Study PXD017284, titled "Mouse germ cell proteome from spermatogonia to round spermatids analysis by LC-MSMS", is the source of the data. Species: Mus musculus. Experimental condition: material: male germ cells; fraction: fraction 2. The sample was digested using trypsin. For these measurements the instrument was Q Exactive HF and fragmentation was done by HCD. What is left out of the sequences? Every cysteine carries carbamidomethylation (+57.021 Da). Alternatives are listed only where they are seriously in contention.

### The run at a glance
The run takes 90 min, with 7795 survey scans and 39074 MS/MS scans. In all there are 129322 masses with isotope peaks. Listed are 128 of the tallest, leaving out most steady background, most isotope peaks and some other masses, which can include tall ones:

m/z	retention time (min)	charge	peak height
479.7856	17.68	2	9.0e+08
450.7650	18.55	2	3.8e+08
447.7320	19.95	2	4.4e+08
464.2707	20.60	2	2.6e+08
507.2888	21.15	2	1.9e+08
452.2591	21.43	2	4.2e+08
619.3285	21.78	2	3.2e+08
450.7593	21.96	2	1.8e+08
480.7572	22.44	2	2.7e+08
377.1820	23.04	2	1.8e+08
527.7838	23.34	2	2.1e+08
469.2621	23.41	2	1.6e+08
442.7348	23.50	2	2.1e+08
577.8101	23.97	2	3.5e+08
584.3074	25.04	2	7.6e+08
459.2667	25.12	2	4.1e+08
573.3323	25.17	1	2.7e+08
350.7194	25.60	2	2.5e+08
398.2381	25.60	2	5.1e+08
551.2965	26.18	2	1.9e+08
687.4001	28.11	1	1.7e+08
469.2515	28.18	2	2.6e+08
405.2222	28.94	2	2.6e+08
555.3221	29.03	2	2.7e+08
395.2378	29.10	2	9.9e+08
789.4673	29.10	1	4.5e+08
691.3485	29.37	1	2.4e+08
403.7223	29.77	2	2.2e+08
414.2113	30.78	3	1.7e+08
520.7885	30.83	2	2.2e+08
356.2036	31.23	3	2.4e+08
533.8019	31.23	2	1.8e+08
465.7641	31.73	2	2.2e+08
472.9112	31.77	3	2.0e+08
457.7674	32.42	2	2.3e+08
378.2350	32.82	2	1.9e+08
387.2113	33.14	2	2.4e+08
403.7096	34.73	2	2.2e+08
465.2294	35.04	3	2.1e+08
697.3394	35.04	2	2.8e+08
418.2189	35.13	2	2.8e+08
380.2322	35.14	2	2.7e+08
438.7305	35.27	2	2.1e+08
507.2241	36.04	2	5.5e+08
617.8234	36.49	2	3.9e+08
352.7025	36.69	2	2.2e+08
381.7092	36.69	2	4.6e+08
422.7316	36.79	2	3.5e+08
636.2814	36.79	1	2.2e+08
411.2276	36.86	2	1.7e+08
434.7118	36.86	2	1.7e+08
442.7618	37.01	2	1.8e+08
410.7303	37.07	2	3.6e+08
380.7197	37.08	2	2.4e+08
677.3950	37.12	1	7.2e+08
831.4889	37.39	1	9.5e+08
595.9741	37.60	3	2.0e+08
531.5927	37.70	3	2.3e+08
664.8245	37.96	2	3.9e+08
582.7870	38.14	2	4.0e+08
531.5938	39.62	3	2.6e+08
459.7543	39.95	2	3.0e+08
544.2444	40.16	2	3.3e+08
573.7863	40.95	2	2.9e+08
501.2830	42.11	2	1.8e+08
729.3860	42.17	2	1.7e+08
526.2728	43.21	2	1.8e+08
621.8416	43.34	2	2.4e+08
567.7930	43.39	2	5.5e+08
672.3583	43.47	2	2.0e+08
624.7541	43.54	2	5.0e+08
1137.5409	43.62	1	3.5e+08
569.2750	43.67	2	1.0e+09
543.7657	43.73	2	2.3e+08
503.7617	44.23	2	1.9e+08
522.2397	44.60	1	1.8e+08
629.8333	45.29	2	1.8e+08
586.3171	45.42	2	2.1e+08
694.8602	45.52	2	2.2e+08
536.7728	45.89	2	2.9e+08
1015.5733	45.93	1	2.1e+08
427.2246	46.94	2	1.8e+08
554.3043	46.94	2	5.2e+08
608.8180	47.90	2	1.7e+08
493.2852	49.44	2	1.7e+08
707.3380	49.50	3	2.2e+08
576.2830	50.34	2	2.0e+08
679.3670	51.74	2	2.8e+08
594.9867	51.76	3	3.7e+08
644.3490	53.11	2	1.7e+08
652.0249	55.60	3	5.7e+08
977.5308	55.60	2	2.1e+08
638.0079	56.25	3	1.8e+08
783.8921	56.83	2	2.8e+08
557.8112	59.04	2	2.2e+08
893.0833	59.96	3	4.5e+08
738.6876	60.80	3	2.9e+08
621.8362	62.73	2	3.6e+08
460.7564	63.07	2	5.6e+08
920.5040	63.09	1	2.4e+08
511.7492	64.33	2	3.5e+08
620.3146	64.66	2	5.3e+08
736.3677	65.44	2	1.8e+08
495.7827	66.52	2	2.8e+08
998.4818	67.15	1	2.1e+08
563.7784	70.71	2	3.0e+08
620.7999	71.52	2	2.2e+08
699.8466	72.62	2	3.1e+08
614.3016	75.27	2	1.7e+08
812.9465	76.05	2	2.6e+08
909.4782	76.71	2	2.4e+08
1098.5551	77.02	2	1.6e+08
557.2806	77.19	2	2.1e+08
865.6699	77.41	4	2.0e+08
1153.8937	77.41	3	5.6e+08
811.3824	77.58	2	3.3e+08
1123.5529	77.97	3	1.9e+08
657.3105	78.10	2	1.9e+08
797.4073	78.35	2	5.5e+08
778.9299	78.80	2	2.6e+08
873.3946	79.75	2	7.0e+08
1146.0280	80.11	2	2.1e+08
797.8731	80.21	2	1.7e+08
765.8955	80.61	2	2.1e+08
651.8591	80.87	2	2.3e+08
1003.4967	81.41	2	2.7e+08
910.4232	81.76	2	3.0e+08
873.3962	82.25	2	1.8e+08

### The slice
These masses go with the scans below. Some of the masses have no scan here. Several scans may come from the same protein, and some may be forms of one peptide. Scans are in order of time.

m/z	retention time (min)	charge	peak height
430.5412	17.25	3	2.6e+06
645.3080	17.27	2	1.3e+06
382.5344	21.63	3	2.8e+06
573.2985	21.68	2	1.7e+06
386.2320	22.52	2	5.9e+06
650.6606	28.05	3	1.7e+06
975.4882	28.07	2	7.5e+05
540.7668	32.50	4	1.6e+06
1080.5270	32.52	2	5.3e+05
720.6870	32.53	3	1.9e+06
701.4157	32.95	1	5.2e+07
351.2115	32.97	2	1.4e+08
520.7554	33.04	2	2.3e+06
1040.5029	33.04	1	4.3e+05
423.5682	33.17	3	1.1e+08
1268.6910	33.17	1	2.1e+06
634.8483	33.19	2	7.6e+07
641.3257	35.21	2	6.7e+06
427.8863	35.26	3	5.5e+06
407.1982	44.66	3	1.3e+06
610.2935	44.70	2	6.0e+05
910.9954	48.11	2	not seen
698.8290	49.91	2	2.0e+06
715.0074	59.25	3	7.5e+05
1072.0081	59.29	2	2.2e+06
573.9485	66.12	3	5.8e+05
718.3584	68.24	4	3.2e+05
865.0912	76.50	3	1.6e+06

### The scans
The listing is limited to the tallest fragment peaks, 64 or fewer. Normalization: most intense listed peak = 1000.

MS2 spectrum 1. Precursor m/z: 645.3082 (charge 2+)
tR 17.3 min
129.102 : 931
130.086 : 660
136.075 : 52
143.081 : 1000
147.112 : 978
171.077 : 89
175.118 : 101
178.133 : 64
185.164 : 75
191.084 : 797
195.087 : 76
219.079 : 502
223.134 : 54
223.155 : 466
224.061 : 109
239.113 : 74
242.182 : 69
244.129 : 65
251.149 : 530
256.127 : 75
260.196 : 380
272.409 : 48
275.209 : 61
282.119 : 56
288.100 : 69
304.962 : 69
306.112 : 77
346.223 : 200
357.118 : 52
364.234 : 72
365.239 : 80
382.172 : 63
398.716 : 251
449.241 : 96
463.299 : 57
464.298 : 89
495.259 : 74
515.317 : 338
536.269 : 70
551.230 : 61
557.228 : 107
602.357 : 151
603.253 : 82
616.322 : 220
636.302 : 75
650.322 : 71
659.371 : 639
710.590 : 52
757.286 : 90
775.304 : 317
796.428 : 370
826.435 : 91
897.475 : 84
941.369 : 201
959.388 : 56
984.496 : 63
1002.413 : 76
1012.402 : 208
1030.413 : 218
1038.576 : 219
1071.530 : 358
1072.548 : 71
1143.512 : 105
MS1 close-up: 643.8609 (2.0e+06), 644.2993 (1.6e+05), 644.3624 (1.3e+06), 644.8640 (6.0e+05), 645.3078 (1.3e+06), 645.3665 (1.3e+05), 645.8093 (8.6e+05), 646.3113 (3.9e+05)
Possible identities:
1) SMSSTHGSPSALK (confidence 99%)
Fragment ions: 129.102: y1-H2O, 130.086: y1-NH3, 147.112: y1, 191.084: a2, 195.087: internal HG, 219.079: b2, 239.113: internal TH, 256.127: internal PSA, 260.196: y2, 282.119: internal HGS, 288.100: b3-H2O, 306.112: b3, 398.716: y8^2+, 449.241: y9^2+, 515.317: y5, 536.269: y11^2+, 602.357: y6, 636.302: prec-H2O^2+, 659.371: y7, 757.286: b8-H2O, 775.304: b8, 796.428: y8, 897.475: y9, 941.369: b10-H2O, 959.388: b10, 984.496: y10, 1012.402: b11-H2O, 1030.413: b11, 1071.530: y11, 1143.512: b12

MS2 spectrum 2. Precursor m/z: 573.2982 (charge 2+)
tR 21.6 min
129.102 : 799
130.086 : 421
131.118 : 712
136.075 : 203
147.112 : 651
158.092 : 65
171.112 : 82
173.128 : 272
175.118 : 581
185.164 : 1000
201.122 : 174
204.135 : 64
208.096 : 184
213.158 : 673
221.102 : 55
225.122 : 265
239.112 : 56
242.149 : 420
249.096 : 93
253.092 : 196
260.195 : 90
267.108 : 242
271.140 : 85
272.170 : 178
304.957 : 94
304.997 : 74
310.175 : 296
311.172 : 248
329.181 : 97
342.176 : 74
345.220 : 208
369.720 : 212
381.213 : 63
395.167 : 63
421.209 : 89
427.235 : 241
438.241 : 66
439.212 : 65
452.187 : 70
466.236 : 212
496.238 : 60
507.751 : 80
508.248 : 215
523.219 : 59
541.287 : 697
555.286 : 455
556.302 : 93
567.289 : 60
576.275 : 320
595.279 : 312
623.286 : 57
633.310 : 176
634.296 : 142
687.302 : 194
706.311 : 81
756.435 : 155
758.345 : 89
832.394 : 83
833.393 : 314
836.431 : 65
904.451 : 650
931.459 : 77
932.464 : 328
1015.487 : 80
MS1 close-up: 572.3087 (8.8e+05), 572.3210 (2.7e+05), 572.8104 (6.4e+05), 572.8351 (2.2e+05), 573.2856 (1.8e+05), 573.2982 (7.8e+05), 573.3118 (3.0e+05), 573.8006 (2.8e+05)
Possible identities:
1) LQSLQHEYK (confidence 99%)
Fragment ions: 129.102: y1-H2O, 130.086: y1-NH3, 136.075: imm. Y, 147.112: y1, 225.122: b2-NH3, 242.149: b2, 310.175: y2, 311.172: b3-H2O, 329.181: b3, 395.167: internal QHE, 421.209: y3-H2O, 439.212: y3, 466.236: internal SLQH, 507.751: y8-H2O^2+, 508.248: y8-NH3^2+, 576.275: y4, 687.302: y5-NH3, 836.431: b7, 904.451: y7, 1015.487: y8-NH3

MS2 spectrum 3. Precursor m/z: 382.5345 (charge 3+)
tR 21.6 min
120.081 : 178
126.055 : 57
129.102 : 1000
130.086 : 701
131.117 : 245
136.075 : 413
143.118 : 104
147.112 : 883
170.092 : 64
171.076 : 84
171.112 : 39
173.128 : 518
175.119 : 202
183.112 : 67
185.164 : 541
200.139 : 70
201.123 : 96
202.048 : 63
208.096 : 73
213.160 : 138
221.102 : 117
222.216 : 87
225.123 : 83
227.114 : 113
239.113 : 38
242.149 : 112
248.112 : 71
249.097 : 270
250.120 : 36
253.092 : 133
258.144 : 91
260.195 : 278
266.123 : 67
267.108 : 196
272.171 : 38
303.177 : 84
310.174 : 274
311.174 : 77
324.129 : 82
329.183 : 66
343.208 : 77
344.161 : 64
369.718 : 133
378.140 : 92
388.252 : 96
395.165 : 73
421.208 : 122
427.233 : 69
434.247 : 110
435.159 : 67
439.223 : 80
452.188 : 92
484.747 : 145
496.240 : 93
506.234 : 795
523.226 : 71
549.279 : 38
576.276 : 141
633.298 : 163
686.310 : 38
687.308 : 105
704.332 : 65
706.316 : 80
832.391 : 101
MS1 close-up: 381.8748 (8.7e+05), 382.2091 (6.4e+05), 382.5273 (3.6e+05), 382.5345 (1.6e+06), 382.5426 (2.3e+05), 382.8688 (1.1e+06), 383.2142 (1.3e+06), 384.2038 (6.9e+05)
Same neutral mass as scan 2, in a different charge state and at about the same time. Shared peaks include that scan's b2, b3, y1, y2, y3 and y4.
Possible identities:
1) LQSLQHEYK (confidence 99%)
Fragment ions: 129.102: y1-H2O, 130.086: y1-NH3, 136.075: imm. Y, 147.112: y1, 225.123: b2-NH3, 242.149: b2, 310.174: y2, 311.174: b3-H2O, 329.183: b3, 344.161: y5-NH3^2+, 395.165: internal QHE, 421.208: y3-H2O, 439.223: y3, 576.276: y4, 687.308: y5-NH3, 704.332: y5

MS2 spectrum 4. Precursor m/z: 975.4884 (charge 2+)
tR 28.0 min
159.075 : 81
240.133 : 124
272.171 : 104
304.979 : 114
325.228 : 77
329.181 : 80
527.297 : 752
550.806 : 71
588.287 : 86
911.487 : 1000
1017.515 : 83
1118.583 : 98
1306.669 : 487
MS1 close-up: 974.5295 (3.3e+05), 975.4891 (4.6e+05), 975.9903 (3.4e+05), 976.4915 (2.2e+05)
Possible identities:
1) ASVASEVSTTSSTSKPPTGR (confidence 90%)
Fragment ions: 159.075: b2, 240.133: b3-H2O, 329.181: b4, 527.297: y5, 1017.515: y10, 1118.583: y11, 1306.669: y13

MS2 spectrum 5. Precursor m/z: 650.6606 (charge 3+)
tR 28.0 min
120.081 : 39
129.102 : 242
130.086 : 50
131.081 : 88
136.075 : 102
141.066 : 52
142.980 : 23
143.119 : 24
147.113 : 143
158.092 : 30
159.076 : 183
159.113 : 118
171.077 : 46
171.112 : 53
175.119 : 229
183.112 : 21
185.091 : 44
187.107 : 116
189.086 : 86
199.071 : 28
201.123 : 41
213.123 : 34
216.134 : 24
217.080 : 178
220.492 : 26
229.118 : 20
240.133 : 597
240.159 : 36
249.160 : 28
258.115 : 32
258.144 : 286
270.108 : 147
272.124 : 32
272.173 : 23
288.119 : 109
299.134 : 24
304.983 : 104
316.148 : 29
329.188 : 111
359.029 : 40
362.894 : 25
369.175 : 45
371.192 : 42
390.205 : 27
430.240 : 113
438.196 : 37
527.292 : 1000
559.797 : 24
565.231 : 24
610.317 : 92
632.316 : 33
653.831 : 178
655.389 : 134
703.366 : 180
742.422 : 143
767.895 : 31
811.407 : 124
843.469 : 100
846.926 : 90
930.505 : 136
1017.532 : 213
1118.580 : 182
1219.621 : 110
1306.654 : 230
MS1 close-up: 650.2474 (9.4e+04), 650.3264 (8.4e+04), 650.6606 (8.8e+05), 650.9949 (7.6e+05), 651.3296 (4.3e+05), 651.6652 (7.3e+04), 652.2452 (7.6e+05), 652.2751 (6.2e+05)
The same neutral mass as scan 4, at another charge and at about the same time. The peaks in common include that scan's b2, y5, y10, y11 and y13.
Possible identities:
1) ASVASEVSTTSSTSKPPTGR (confidence 99%)
Fragment ions: 131.081: a2, 141.066: b2-H2O, 143.119: internal VA-CO, 158.092: y1-NH3, 159.076: b2, 159.113: internal SV-CO, 171.077: internal ST-H2O, 171.112: internal VA, 175.119: y1, 187.107: internal SV, 189.086: internal ST, 199.071: internal SE-H2O, 201.123: internal EV-CO, 216.134: internal SK, 217.080: internal SE, 229.118: internal EV, 240.133: b3-H2O, 258.144: b3, 270.108: internal ASE-H2O, 288.119: internal ASE, 316.148: internal SEV, 430.240: y4, 527.292: y5, 559.797: y11^2+, 610.317: y12^2+, 653.831: y13^2+, 655.389: y6, 703.366: y14^2+, 742.422: y7, 767.895: y15^2+, 811.407: y16^2+, 843.469: y8, 846.926: y17^2+, 930.505: y9, 1017.532: y10, 1118.580: y11, 1219.621: y12, 1306.654: y13

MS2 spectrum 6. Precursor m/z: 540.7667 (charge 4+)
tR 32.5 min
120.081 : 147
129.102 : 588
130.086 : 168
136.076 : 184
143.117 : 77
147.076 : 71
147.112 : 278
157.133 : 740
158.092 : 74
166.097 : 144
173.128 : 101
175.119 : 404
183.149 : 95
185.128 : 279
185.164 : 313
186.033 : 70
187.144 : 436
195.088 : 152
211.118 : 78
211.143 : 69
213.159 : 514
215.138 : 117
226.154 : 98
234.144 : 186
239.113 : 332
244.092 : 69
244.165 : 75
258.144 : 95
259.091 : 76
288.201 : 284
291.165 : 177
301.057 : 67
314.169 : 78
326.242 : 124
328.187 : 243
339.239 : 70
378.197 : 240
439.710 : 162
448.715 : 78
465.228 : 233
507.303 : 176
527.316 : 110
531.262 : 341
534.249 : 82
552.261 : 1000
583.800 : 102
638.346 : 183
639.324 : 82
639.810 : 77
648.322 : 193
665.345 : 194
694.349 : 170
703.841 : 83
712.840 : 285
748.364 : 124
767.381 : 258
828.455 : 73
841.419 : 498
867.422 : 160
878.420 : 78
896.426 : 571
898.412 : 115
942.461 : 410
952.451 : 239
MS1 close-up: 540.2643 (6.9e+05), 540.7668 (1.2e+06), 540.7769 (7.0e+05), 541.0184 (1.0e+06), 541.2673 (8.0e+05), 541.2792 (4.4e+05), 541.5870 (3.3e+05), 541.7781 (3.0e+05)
Possible identities:
1) KPLSTPGFHNSEEAISSSGSK (confidence 99%)
Fragment ions: 120.081: imm. F, 129.102: y1-H2O, 130.086: y1-NH3, 147.112: y1, 226.154: b2, 234.144: y2, 291.165: y3, 314.169: internal EAI, 339.239: b3, 378.197: y4, 465.228: y5, 527.316: b5, 534.249: y6-H2O, 552.261: y6, 583.800: b11^2+, 639.324: b12-H2O^2+, 639.810: b12-NH3^2+, 648.322: b12^2+, 665.345: y7, 703.841: b13-H2O^2+, 712.840: b13^2+, 748.364: b14^2+, 828.455: b8

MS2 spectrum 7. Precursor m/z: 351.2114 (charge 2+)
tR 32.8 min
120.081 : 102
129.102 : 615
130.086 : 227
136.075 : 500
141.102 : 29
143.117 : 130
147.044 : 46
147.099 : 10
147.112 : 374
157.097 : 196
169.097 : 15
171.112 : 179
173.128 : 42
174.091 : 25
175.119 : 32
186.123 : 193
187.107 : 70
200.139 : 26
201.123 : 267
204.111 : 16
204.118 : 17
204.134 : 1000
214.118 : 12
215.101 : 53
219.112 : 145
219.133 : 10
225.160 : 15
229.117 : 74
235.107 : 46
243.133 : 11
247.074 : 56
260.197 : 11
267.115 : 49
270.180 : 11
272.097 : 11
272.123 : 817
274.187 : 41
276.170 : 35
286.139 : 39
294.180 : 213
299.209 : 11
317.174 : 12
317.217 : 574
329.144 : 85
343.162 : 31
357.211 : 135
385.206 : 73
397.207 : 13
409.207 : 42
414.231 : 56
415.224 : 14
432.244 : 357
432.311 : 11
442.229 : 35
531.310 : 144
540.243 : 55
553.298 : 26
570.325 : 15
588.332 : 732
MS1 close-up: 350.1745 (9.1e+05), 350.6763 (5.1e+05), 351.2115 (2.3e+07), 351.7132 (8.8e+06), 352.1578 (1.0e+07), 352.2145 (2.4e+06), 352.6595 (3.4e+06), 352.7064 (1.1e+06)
Possible identities:
1) LGVDIGK (confidence 99%)
Fragment ions: 129.102: y1-H2O, 130.086: y1-NH3, 143.117: a2, 147.112: y1, 157.097: internal GV, 171.112: b2, 186.123: y2-H2O, 187.107: y2-NH3, 201.123: internal DI-CO, 204.134: y2, 215.101: internal VD, 229.117: internal DI, 270.180: b3, 272.123: internal GVD, 286.139: internal DIG, 299.209: y3-H2O, 317.217: y3, 357.211: a4, 385.206: b4, 414.231: y4-H2O, 432.244: y4, 531.310: y5, 570.325: y6-H2O, 588.332: y6

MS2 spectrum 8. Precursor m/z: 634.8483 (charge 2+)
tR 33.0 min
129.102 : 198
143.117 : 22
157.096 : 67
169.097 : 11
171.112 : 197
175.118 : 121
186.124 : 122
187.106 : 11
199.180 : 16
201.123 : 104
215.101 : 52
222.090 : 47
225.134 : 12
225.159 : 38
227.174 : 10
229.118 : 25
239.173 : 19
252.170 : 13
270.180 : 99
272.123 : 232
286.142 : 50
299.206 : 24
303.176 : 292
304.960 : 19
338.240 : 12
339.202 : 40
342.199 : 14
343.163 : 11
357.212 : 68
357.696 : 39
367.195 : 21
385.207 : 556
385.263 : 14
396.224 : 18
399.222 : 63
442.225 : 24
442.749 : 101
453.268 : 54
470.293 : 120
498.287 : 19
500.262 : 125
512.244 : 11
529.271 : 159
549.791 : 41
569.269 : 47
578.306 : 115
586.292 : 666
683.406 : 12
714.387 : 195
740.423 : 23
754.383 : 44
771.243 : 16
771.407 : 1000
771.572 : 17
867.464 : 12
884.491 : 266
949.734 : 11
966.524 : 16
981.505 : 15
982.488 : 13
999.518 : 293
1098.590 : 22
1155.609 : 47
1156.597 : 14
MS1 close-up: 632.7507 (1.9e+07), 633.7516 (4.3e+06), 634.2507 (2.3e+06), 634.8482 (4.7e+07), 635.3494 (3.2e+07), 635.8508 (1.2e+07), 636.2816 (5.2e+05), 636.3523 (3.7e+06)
Against scan 7, the neutral mass is about 567.27 Da heavier. Shared peaks include scan 7's b2, b3 and b4. Shifted by that mass: that scan's y1 to 714.387 (y6 here), y2 to 771.407 (y7 here), y3 to 884.491 (y8 here), y4 to 999.518 (y9 here), y5 to 1098.590 (y10 here).
Possible identities:
1) LGVDIGKGPEQR (confidence 99%)
Fragment ions: 129.102: internal GV-CO, 143.117: a2, 157.096: internal GV, 171.112: b2, 175.118: y1, 186.124: internal GK, 187.106: internal VD-CO, 201.123: internal DI-CO, 215.101: internal VD, 229.118: internal DI, 252.170: b3-H2O, 270.180: b3, 272.123: internal GVD, 299.206: internal IGK, 303.176: y2, 357.212: a4, 357.696: y6^2+, 367.195: b4-H2O, 385.207: b4, 442.749: y8^2+, 470.293: a5, 498.287: b5, 500.262: y9^2+, 512.244: y4-NH3, 529.271: y4, 549.791: y10^2+, 569.269: y5-NH3, 578.306: y11^2+, 586.292: y5, 683.406: b7, 714.387: y6, 740.423: b8, 754.383: y7-NH3, 771.407: y7, 867.464: y8-NH3, 884.491: y8, 966.524: b10, 981.505: y9-H2O, 982.488: y9-NH3, 999.518: y9, 1098.590: y10, 1155.609: y11

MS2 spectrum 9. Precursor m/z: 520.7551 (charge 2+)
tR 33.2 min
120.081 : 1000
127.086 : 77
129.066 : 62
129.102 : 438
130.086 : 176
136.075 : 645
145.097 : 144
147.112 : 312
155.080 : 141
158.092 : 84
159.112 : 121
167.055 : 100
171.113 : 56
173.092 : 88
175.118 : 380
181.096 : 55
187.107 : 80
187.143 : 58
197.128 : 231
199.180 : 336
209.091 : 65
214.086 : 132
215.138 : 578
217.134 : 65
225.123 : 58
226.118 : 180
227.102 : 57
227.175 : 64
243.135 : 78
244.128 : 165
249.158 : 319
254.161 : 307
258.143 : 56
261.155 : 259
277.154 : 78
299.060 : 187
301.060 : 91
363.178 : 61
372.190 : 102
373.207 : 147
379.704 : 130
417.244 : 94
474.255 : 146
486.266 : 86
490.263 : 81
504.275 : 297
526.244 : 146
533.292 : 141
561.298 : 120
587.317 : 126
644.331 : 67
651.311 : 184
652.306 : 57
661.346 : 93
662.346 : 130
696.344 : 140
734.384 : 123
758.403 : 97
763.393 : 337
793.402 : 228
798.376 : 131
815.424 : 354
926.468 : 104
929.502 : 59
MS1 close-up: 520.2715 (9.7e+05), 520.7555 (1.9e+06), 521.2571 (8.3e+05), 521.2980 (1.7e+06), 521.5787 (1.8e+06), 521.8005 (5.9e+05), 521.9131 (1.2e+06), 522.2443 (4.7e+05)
Possible identities:
1) ELFM(+15.99)SGVNK (confidence 99%)
Fragment ions: 120.081: imm. F, 129.102: y1-H2O, 130.086: y1-NH3, 147.112: y1, 215.138: a2, 225.123: b2-H2O, 243.135: b2, 244.128: y2-NH3, 261.155: y2, 372.190: b3-H2O, 417.244: y4, 486.266: y5-H2O, 504.275: y5, 587.317: y6-CH4SO, 651.311: y6, 734.384: y7-CH4SO, 798.376: y7

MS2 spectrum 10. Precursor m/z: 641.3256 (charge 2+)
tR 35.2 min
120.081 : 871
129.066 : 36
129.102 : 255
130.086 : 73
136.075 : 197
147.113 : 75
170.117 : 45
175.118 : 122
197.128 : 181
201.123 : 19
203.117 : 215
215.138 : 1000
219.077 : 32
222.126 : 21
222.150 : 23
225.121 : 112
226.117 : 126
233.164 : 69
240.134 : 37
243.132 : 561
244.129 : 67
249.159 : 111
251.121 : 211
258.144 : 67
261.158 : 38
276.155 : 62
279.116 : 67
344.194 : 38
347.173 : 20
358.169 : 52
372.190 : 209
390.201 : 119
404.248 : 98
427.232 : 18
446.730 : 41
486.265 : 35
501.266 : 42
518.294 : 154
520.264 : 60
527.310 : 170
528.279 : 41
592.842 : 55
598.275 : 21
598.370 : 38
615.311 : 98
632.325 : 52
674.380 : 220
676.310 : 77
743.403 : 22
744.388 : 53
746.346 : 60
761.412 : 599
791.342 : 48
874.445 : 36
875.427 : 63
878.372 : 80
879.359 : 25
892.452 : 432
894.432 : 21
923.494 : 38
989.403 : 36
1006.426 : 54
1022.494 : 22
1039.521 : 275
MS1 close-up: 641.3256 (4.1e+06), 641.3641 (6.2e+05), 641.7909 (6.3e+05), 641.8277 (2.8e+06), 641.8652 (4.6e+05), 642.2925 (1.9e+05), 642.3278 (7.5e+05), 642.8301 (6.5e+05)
Compared with scan 9, this peptide measures about 241.14 Da heavier. Recurring here: scan 9's b2 and y1. Moved by the same mass: scan 9's y6 to 892.452 (y8 here), y7 to 1039.521 (y9 here).
Possible identities:
1) ELFMSGVNKEK (confidence 99%)
Fragment ions: 120.081: imm. F, 129.102: y1-H2O, 130.086: y1-NH3, 147.113: y1, 215.138: a2, 219.077: internal MS, 225.121: b2-H2O, 226.117: internal SGV-H2O, 233.164: internal LF-CO, 243.132: b2, 244.129: internal SGV, 251.121: internal FM-CO, 258.144: y2-H2O, 261.158: internal LF, 276.155: y2, 279.116: internal FM, 358.169: internal SGVN, 372.190: b3-H2O, 390.201: b3, 404.248: y3, 446.730: y8^2+, 501.266: y4-NH3, 518.294: y4, 520.264: y9^2+, 632.325: prec-H2O^2+, 674.380: y6, 743.403: y7-H2O, 744.388: y7-NH3, 746.346: b7-H2O, 761.412: y7, 874.445: y8-H2O, 875.427: y8-NH3, 892.452: y8, 1022.494: y9-NH3, 1039.521: y9

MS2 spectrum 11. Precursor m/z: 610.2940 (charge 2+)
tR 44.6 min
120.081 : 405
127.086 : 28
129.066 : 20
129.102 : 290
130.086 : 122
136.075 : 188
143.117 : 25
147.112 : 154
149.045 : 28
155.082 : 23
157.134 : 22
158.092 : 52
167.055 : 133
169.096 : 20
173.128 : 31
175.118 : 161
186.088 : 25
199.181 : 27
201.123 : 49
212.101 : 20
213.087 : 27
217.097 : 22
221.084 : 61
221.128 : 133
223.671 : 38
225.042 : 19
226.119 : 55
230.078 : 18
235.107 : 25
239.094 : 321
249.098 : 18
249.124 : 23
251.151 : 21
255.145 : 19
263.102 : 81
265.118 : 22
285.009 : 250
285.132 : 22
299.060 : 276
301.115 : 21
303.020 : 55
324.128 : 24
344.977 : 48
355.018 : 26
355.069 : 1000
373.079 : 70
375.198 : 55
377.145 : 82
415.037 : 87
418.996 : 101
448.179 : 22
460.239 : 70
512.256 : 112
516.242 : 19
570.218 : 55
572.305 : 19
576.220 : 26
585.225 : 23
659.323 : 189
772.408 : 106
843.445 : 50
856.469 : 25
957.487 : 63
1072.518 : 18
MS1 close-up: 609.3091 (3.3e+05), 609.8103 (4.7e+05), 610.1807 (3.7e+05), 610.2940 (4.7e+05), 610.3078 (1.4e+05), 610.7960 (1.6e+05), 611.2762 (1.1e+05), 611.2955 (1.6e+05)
Possible identities:
1) FDNALFHAER (confidence 99%)
Fragment ions: 120.081: imm. F, 158.092: y1-NH3, 175.118: y1, 235.107: a2, 263.102: b2, 301.115: internal DNA, 375.198: y3, 377.145: b3, 448.179: b4, 512.256: y4, 659.323: y5, 772.408: y6, 843.445: y7, 957.487: y8, 1072.518: y9

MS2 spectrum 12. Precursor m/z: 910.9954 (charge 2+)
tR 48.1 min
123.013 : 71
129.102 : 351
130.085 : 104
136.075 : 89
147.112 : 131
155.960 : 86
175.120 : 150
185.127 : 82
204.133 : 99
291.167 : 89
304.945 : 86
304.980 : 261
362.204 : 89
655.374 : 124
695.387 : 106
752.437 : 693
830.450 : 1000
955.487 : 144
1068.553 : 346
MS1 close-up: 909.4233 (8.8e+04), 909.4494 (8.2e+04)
Possible identities:
1) KGNIINEADIPPPVASGK isolated at M+1 (confidence 90%)
Fragment ions: 129.102: y1-H2O, 130.085: y1-NH3, 147.112: y1, 204.133: y2, 291.167: y3, 362.204: y4, 655.374: y7, 752.437: y8, 955.487: b9, 1068.553: b10

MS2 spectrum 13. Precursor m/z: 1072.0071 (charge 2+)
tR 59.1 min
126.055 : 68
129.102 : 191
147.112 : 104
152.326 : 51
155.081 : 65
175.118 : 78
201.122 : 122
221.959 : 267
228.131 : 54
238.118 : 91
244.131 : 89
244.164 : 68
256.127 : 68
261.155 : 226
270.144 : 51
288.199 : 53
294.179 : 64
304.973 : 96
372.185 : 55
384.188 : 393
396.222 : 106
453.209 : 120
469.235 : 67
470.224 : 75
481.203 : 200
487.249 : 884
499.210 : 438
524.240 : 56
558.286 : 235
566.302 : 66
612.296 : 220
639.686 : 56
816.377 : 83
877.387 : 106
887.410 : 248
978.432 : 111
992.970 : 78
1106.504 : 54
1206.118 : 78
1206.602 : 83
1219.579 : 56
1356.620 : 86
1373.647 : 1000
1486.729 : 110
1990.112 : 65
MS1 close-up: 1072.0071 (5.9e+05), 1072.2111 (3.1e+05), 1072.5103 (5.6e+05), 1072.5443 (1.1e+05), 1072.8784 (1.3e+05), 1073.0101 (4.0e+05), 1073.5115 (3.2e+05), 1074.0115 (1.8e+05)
Possible identities:
1) ASPGTQDLPGIQTGMMAPENK (confidence 99%)
Fragment ions: 129.102: y1-H2O, 147.112: y1, 155.081: internal PG, 228.131: a3, 238.118: b3-H2O, 244.131: y2-NH3, 256.127: b3, 261.155: y2, 372.185: y3-H2O, 384.188: internal PGTQ, 396.222: internal PGIQ, 469.235: y4-H2O, 470.224: y4-NH3, 487.249: y4, 499.210: internal PGTQD, 524.240: b6-H2O, 558.286: y5, 612.296: internal PGTQDL, 877.387: y8, 978.432: y9, 992.970: y19^2+, 1106.504: y10, 1219.579: y11, 1356.620: y13-NH3, 1373.647: y13, 1486.729: y14

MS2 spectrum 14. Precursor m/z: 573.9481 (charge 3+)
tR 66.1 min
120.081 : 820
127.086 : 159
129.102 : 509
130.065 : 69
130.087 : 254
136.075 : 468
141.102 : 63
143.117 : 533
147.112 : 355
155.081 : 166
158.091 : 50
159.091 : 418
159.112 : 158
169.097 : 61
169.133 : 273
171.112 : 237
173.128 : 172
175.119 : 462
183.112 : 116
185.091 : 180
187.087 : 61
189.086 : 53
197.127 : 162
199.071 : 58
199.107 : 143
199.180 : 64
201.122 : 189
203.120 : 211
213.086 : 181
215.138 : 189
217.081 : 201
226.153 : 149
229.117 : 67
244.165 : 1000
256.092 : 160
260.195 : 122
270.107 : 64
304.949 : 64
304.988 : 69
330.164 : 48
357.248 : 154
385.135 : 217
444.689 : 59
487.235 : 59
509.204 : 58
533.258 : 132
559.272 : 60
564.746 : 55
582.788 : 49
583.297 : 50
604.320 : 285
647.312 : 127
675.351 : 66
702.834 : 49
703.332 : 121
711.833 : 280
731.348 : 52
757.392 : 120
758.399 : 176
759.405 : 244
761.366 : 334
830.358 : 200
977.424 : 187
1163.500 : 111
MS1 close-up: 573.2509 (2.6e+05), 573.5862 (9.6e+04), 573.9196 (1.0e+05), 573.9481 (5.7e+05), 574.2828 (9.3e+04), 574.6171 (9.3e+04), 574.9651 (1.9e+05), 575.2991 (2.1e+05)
Possible identities: unknown

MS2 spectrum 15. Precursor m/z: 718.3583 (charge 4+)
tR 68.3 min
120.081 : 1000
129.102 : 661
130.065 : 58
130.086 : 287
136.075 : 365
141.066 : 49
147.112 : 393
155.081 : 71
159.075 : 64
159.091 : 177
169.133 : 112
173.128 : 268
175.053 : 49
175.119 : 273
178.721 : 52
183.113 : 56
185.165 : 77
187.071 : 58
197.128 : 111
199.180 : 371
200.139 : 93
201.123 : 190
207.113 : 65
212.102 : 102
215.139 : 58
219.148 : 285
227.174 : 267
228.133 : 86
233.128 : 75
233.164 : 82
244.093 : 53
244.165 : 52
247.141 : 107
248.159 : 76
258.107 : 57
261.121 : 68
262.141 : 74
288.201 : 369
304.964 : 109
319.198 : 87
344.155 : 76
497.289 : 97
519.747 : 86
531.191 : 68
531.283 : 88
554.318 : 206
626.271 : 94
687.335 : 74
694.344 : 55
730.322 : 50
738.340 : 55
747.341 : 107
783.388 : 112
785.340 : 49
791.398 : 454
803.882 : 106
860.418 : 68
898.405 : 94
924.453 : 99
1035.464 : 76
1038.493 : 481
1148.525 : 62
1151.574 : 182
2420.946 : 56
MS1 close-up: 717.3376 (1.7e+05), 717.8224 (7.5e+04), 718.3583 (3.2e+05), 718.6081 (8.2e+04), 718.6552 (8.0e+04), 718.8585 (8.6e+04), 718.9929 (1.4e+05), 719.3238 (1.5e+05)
Possible identities:
1) FVIHPESNNLIIIETDHN(+0.98)AYTEATK (confidence 98%)
Fragment ions: 120.081: imm. F, 129.102: y1-H2O, 130.086: y1-NH3, 136.075: imm. Y, 147.112: y1, 159.075: internal N(+0.98)A-CO, 187.071: internal N(+0.98)A, 199.180: internal LI-CO, 200.139: internal NL-CO, 219.148: a2, 227.174: internal LI, 228.133: internal NL, 247.141: b2, 248.159: y2, 319.198: y3, 497.289: b4, 519.747: b9^2+, 531.283: y5-H2O, 626.271: y11^2+, 694.344: y6-H2O, 738.340: y13-H2O^2+, 747.341: y13^2+, 783.388: y7, 803.882: y14^2+, 860.418: y15^2+, 898.405: y8, 924.453: b8, 1035.464: y9, 1038.493: b9, 1151.574: b10

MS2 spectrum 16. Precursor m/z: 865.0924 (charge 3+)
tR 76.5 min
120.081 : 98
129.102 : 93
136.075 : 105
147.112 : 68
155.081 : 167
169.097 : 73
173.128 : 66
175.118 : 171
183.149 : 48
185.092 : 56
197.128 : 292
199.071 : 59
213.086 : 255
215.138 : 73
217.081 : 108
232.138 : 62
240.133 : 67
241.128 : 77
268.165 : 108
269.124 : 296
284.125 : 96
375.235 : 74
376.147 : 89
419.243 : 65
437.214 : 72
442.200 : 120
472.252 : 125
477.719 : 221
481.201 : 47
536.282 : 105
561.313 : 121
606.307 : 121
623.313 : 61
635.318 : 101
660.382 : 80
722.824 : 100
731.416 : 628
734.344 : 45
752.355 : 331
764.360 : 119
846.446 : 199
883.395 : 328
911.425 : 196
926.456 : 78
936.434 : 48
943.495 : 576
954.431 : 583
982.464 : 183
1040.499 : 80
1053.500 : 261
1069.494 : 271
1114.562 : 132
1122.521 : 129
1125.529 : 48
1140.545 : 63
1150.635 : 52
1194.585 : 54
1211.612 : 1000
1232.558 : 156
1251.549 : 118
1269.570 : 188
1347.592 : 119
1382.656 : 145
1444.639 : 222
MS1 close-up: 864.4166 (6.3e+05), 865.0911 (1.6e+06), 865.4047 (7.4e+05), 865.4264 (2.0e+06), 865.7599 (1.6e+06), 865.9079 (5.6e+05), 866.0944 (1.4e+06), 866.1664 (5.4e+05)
Possible identities:
1) HGLEVSEMAVSELPGNPN(+0.98)AVWTVR (confidence 99%)
Fragment ions: 155.081: internal PG, 175.118: y1, 185.092: internal PN(+0.98)-CO, 199.071: internal SE-H2O, 213.086: internal PN(+0.98), 217.081: internal SE, 268.165: internal LPG, 269.124: internal PGN, 284.125: internal PN(+0.98)A, 375.235: y3, 437.214: b4, 442.200: b8^2+, 472.252: y8^2+, 477.719: b9^2+, 481.201: internal PGNPN(+0.98), 536.282: b5, 561.313: y4, 606.307: y11^2+, 623.313: b6, 660.382: y5, 731.416: y6, 734.344: b7-H2O, 752.355: b7, 846.446: y7, 883.395: b8, 943.495: y8, 954.431: b9, 1053.500: b10, 1114.562: y10, 1122.521: b11-H2O, 1194.585: y11-NH3, 1211.612: y11, 1269.570: b12, 1382.656: b13

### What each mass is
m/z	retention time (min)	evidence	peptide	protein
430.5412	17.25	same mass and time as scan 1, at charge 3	SMSSTHGSPSALK	a variant or close relative of Cep170
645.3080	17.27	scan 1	SMSSTHGSPSALK	a variant or close relative of Cep170
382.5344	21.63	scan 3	LQSLQHEYK	Cc2d1a
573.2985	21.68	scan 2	LQSLQHEYK	Cc2d1a
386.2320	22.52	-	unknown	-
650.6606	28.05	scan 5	ASVASEVSTTSSTSKPPTGR	Cep170
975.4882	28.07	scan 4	ASVASEVSTTSSTSKPPTGR	Cep170
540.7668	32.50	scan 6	KPLSTPGFHNSEEAISSSGSK	Cep170
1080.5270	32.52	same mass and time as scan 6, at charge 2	KPLSTPGFHNSEEAISSSGSK	Cep170
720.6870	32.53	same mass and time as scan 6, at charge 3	KPLSTPGFHNSEEAISSSGSK	Cep170
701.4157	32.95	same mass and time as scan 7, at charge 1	LGVDIGK	Slc25a31
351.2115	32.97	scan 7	LGVDIGK	Slc25a31
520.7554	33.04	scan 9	ELFM(+15.99)SGVNK	Slc25a31
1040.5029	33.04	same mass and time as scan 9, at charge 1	ELFM(+15.99)SGVNK	Slc25a31
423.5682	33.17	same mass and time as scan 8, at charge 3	LGVDIGKGPEQR	Slc25a31
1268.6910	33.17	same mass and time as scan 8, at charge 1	LGVDIGKGPEQR	Slc25a31
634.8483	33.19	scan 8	LGVDIGKGPEQR	Slc25a31
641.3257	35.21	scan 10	ELFMSGVNKEK	Slc25a31
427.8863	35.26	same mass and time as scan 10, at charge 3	ELFMSGVNKEK	Slc25a31
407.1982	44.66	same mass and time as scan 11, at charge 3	FDNALFHAER	Appbp2
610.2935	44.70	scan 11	FDNALFHAER	Appbp2
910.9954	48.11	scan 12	KGNIINEADIPPPVASGK isolated at M+1	Cc2d1a
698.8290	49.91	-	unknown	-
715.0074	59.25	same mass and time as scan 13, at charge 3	ASPGTQDLPGIQTGMMAPENK	Cep170
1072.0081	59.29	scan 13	ASPGTQDLPGIQTGMMAPENK	Cep170
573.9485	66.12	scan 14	unknown	-
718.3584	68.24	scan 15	FVIHPESNNLIIIETDHN(+0.98)AYTEATK	Sf3b3
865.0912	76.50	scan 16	HGLEVSEMAVSELPGNPN(+0.98)AVWTVR	Sf3b3

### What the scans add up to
- Scans 1, 4, 5, 6 and 13: 4 peptides of Centrosomal protein of 170 kDa (Cep170, Q6A065) or of its close relatives.
- Scans 2, 3 and 12: 2 peptides of Coiled-coil and C2 domain-containing protein 1A (Cc2d1a, Q8K1A6). These scans cover residues 181-198 and 253-261 of its 943 residues.
- Scans 7, 8, 9 and 10: 4 peptides of ADP/ATP translocase 4 (Slc25a31, Q3V132). These scans cover residues 110-120 and 154-165 of its 320 residues.
- Scans 15 and 16: 2 peptides of Splicing factor 3B subunit 3 (Sf3b3, Q921M3). These scans cover residues 440-463 and 788-812 of its 1217 residues.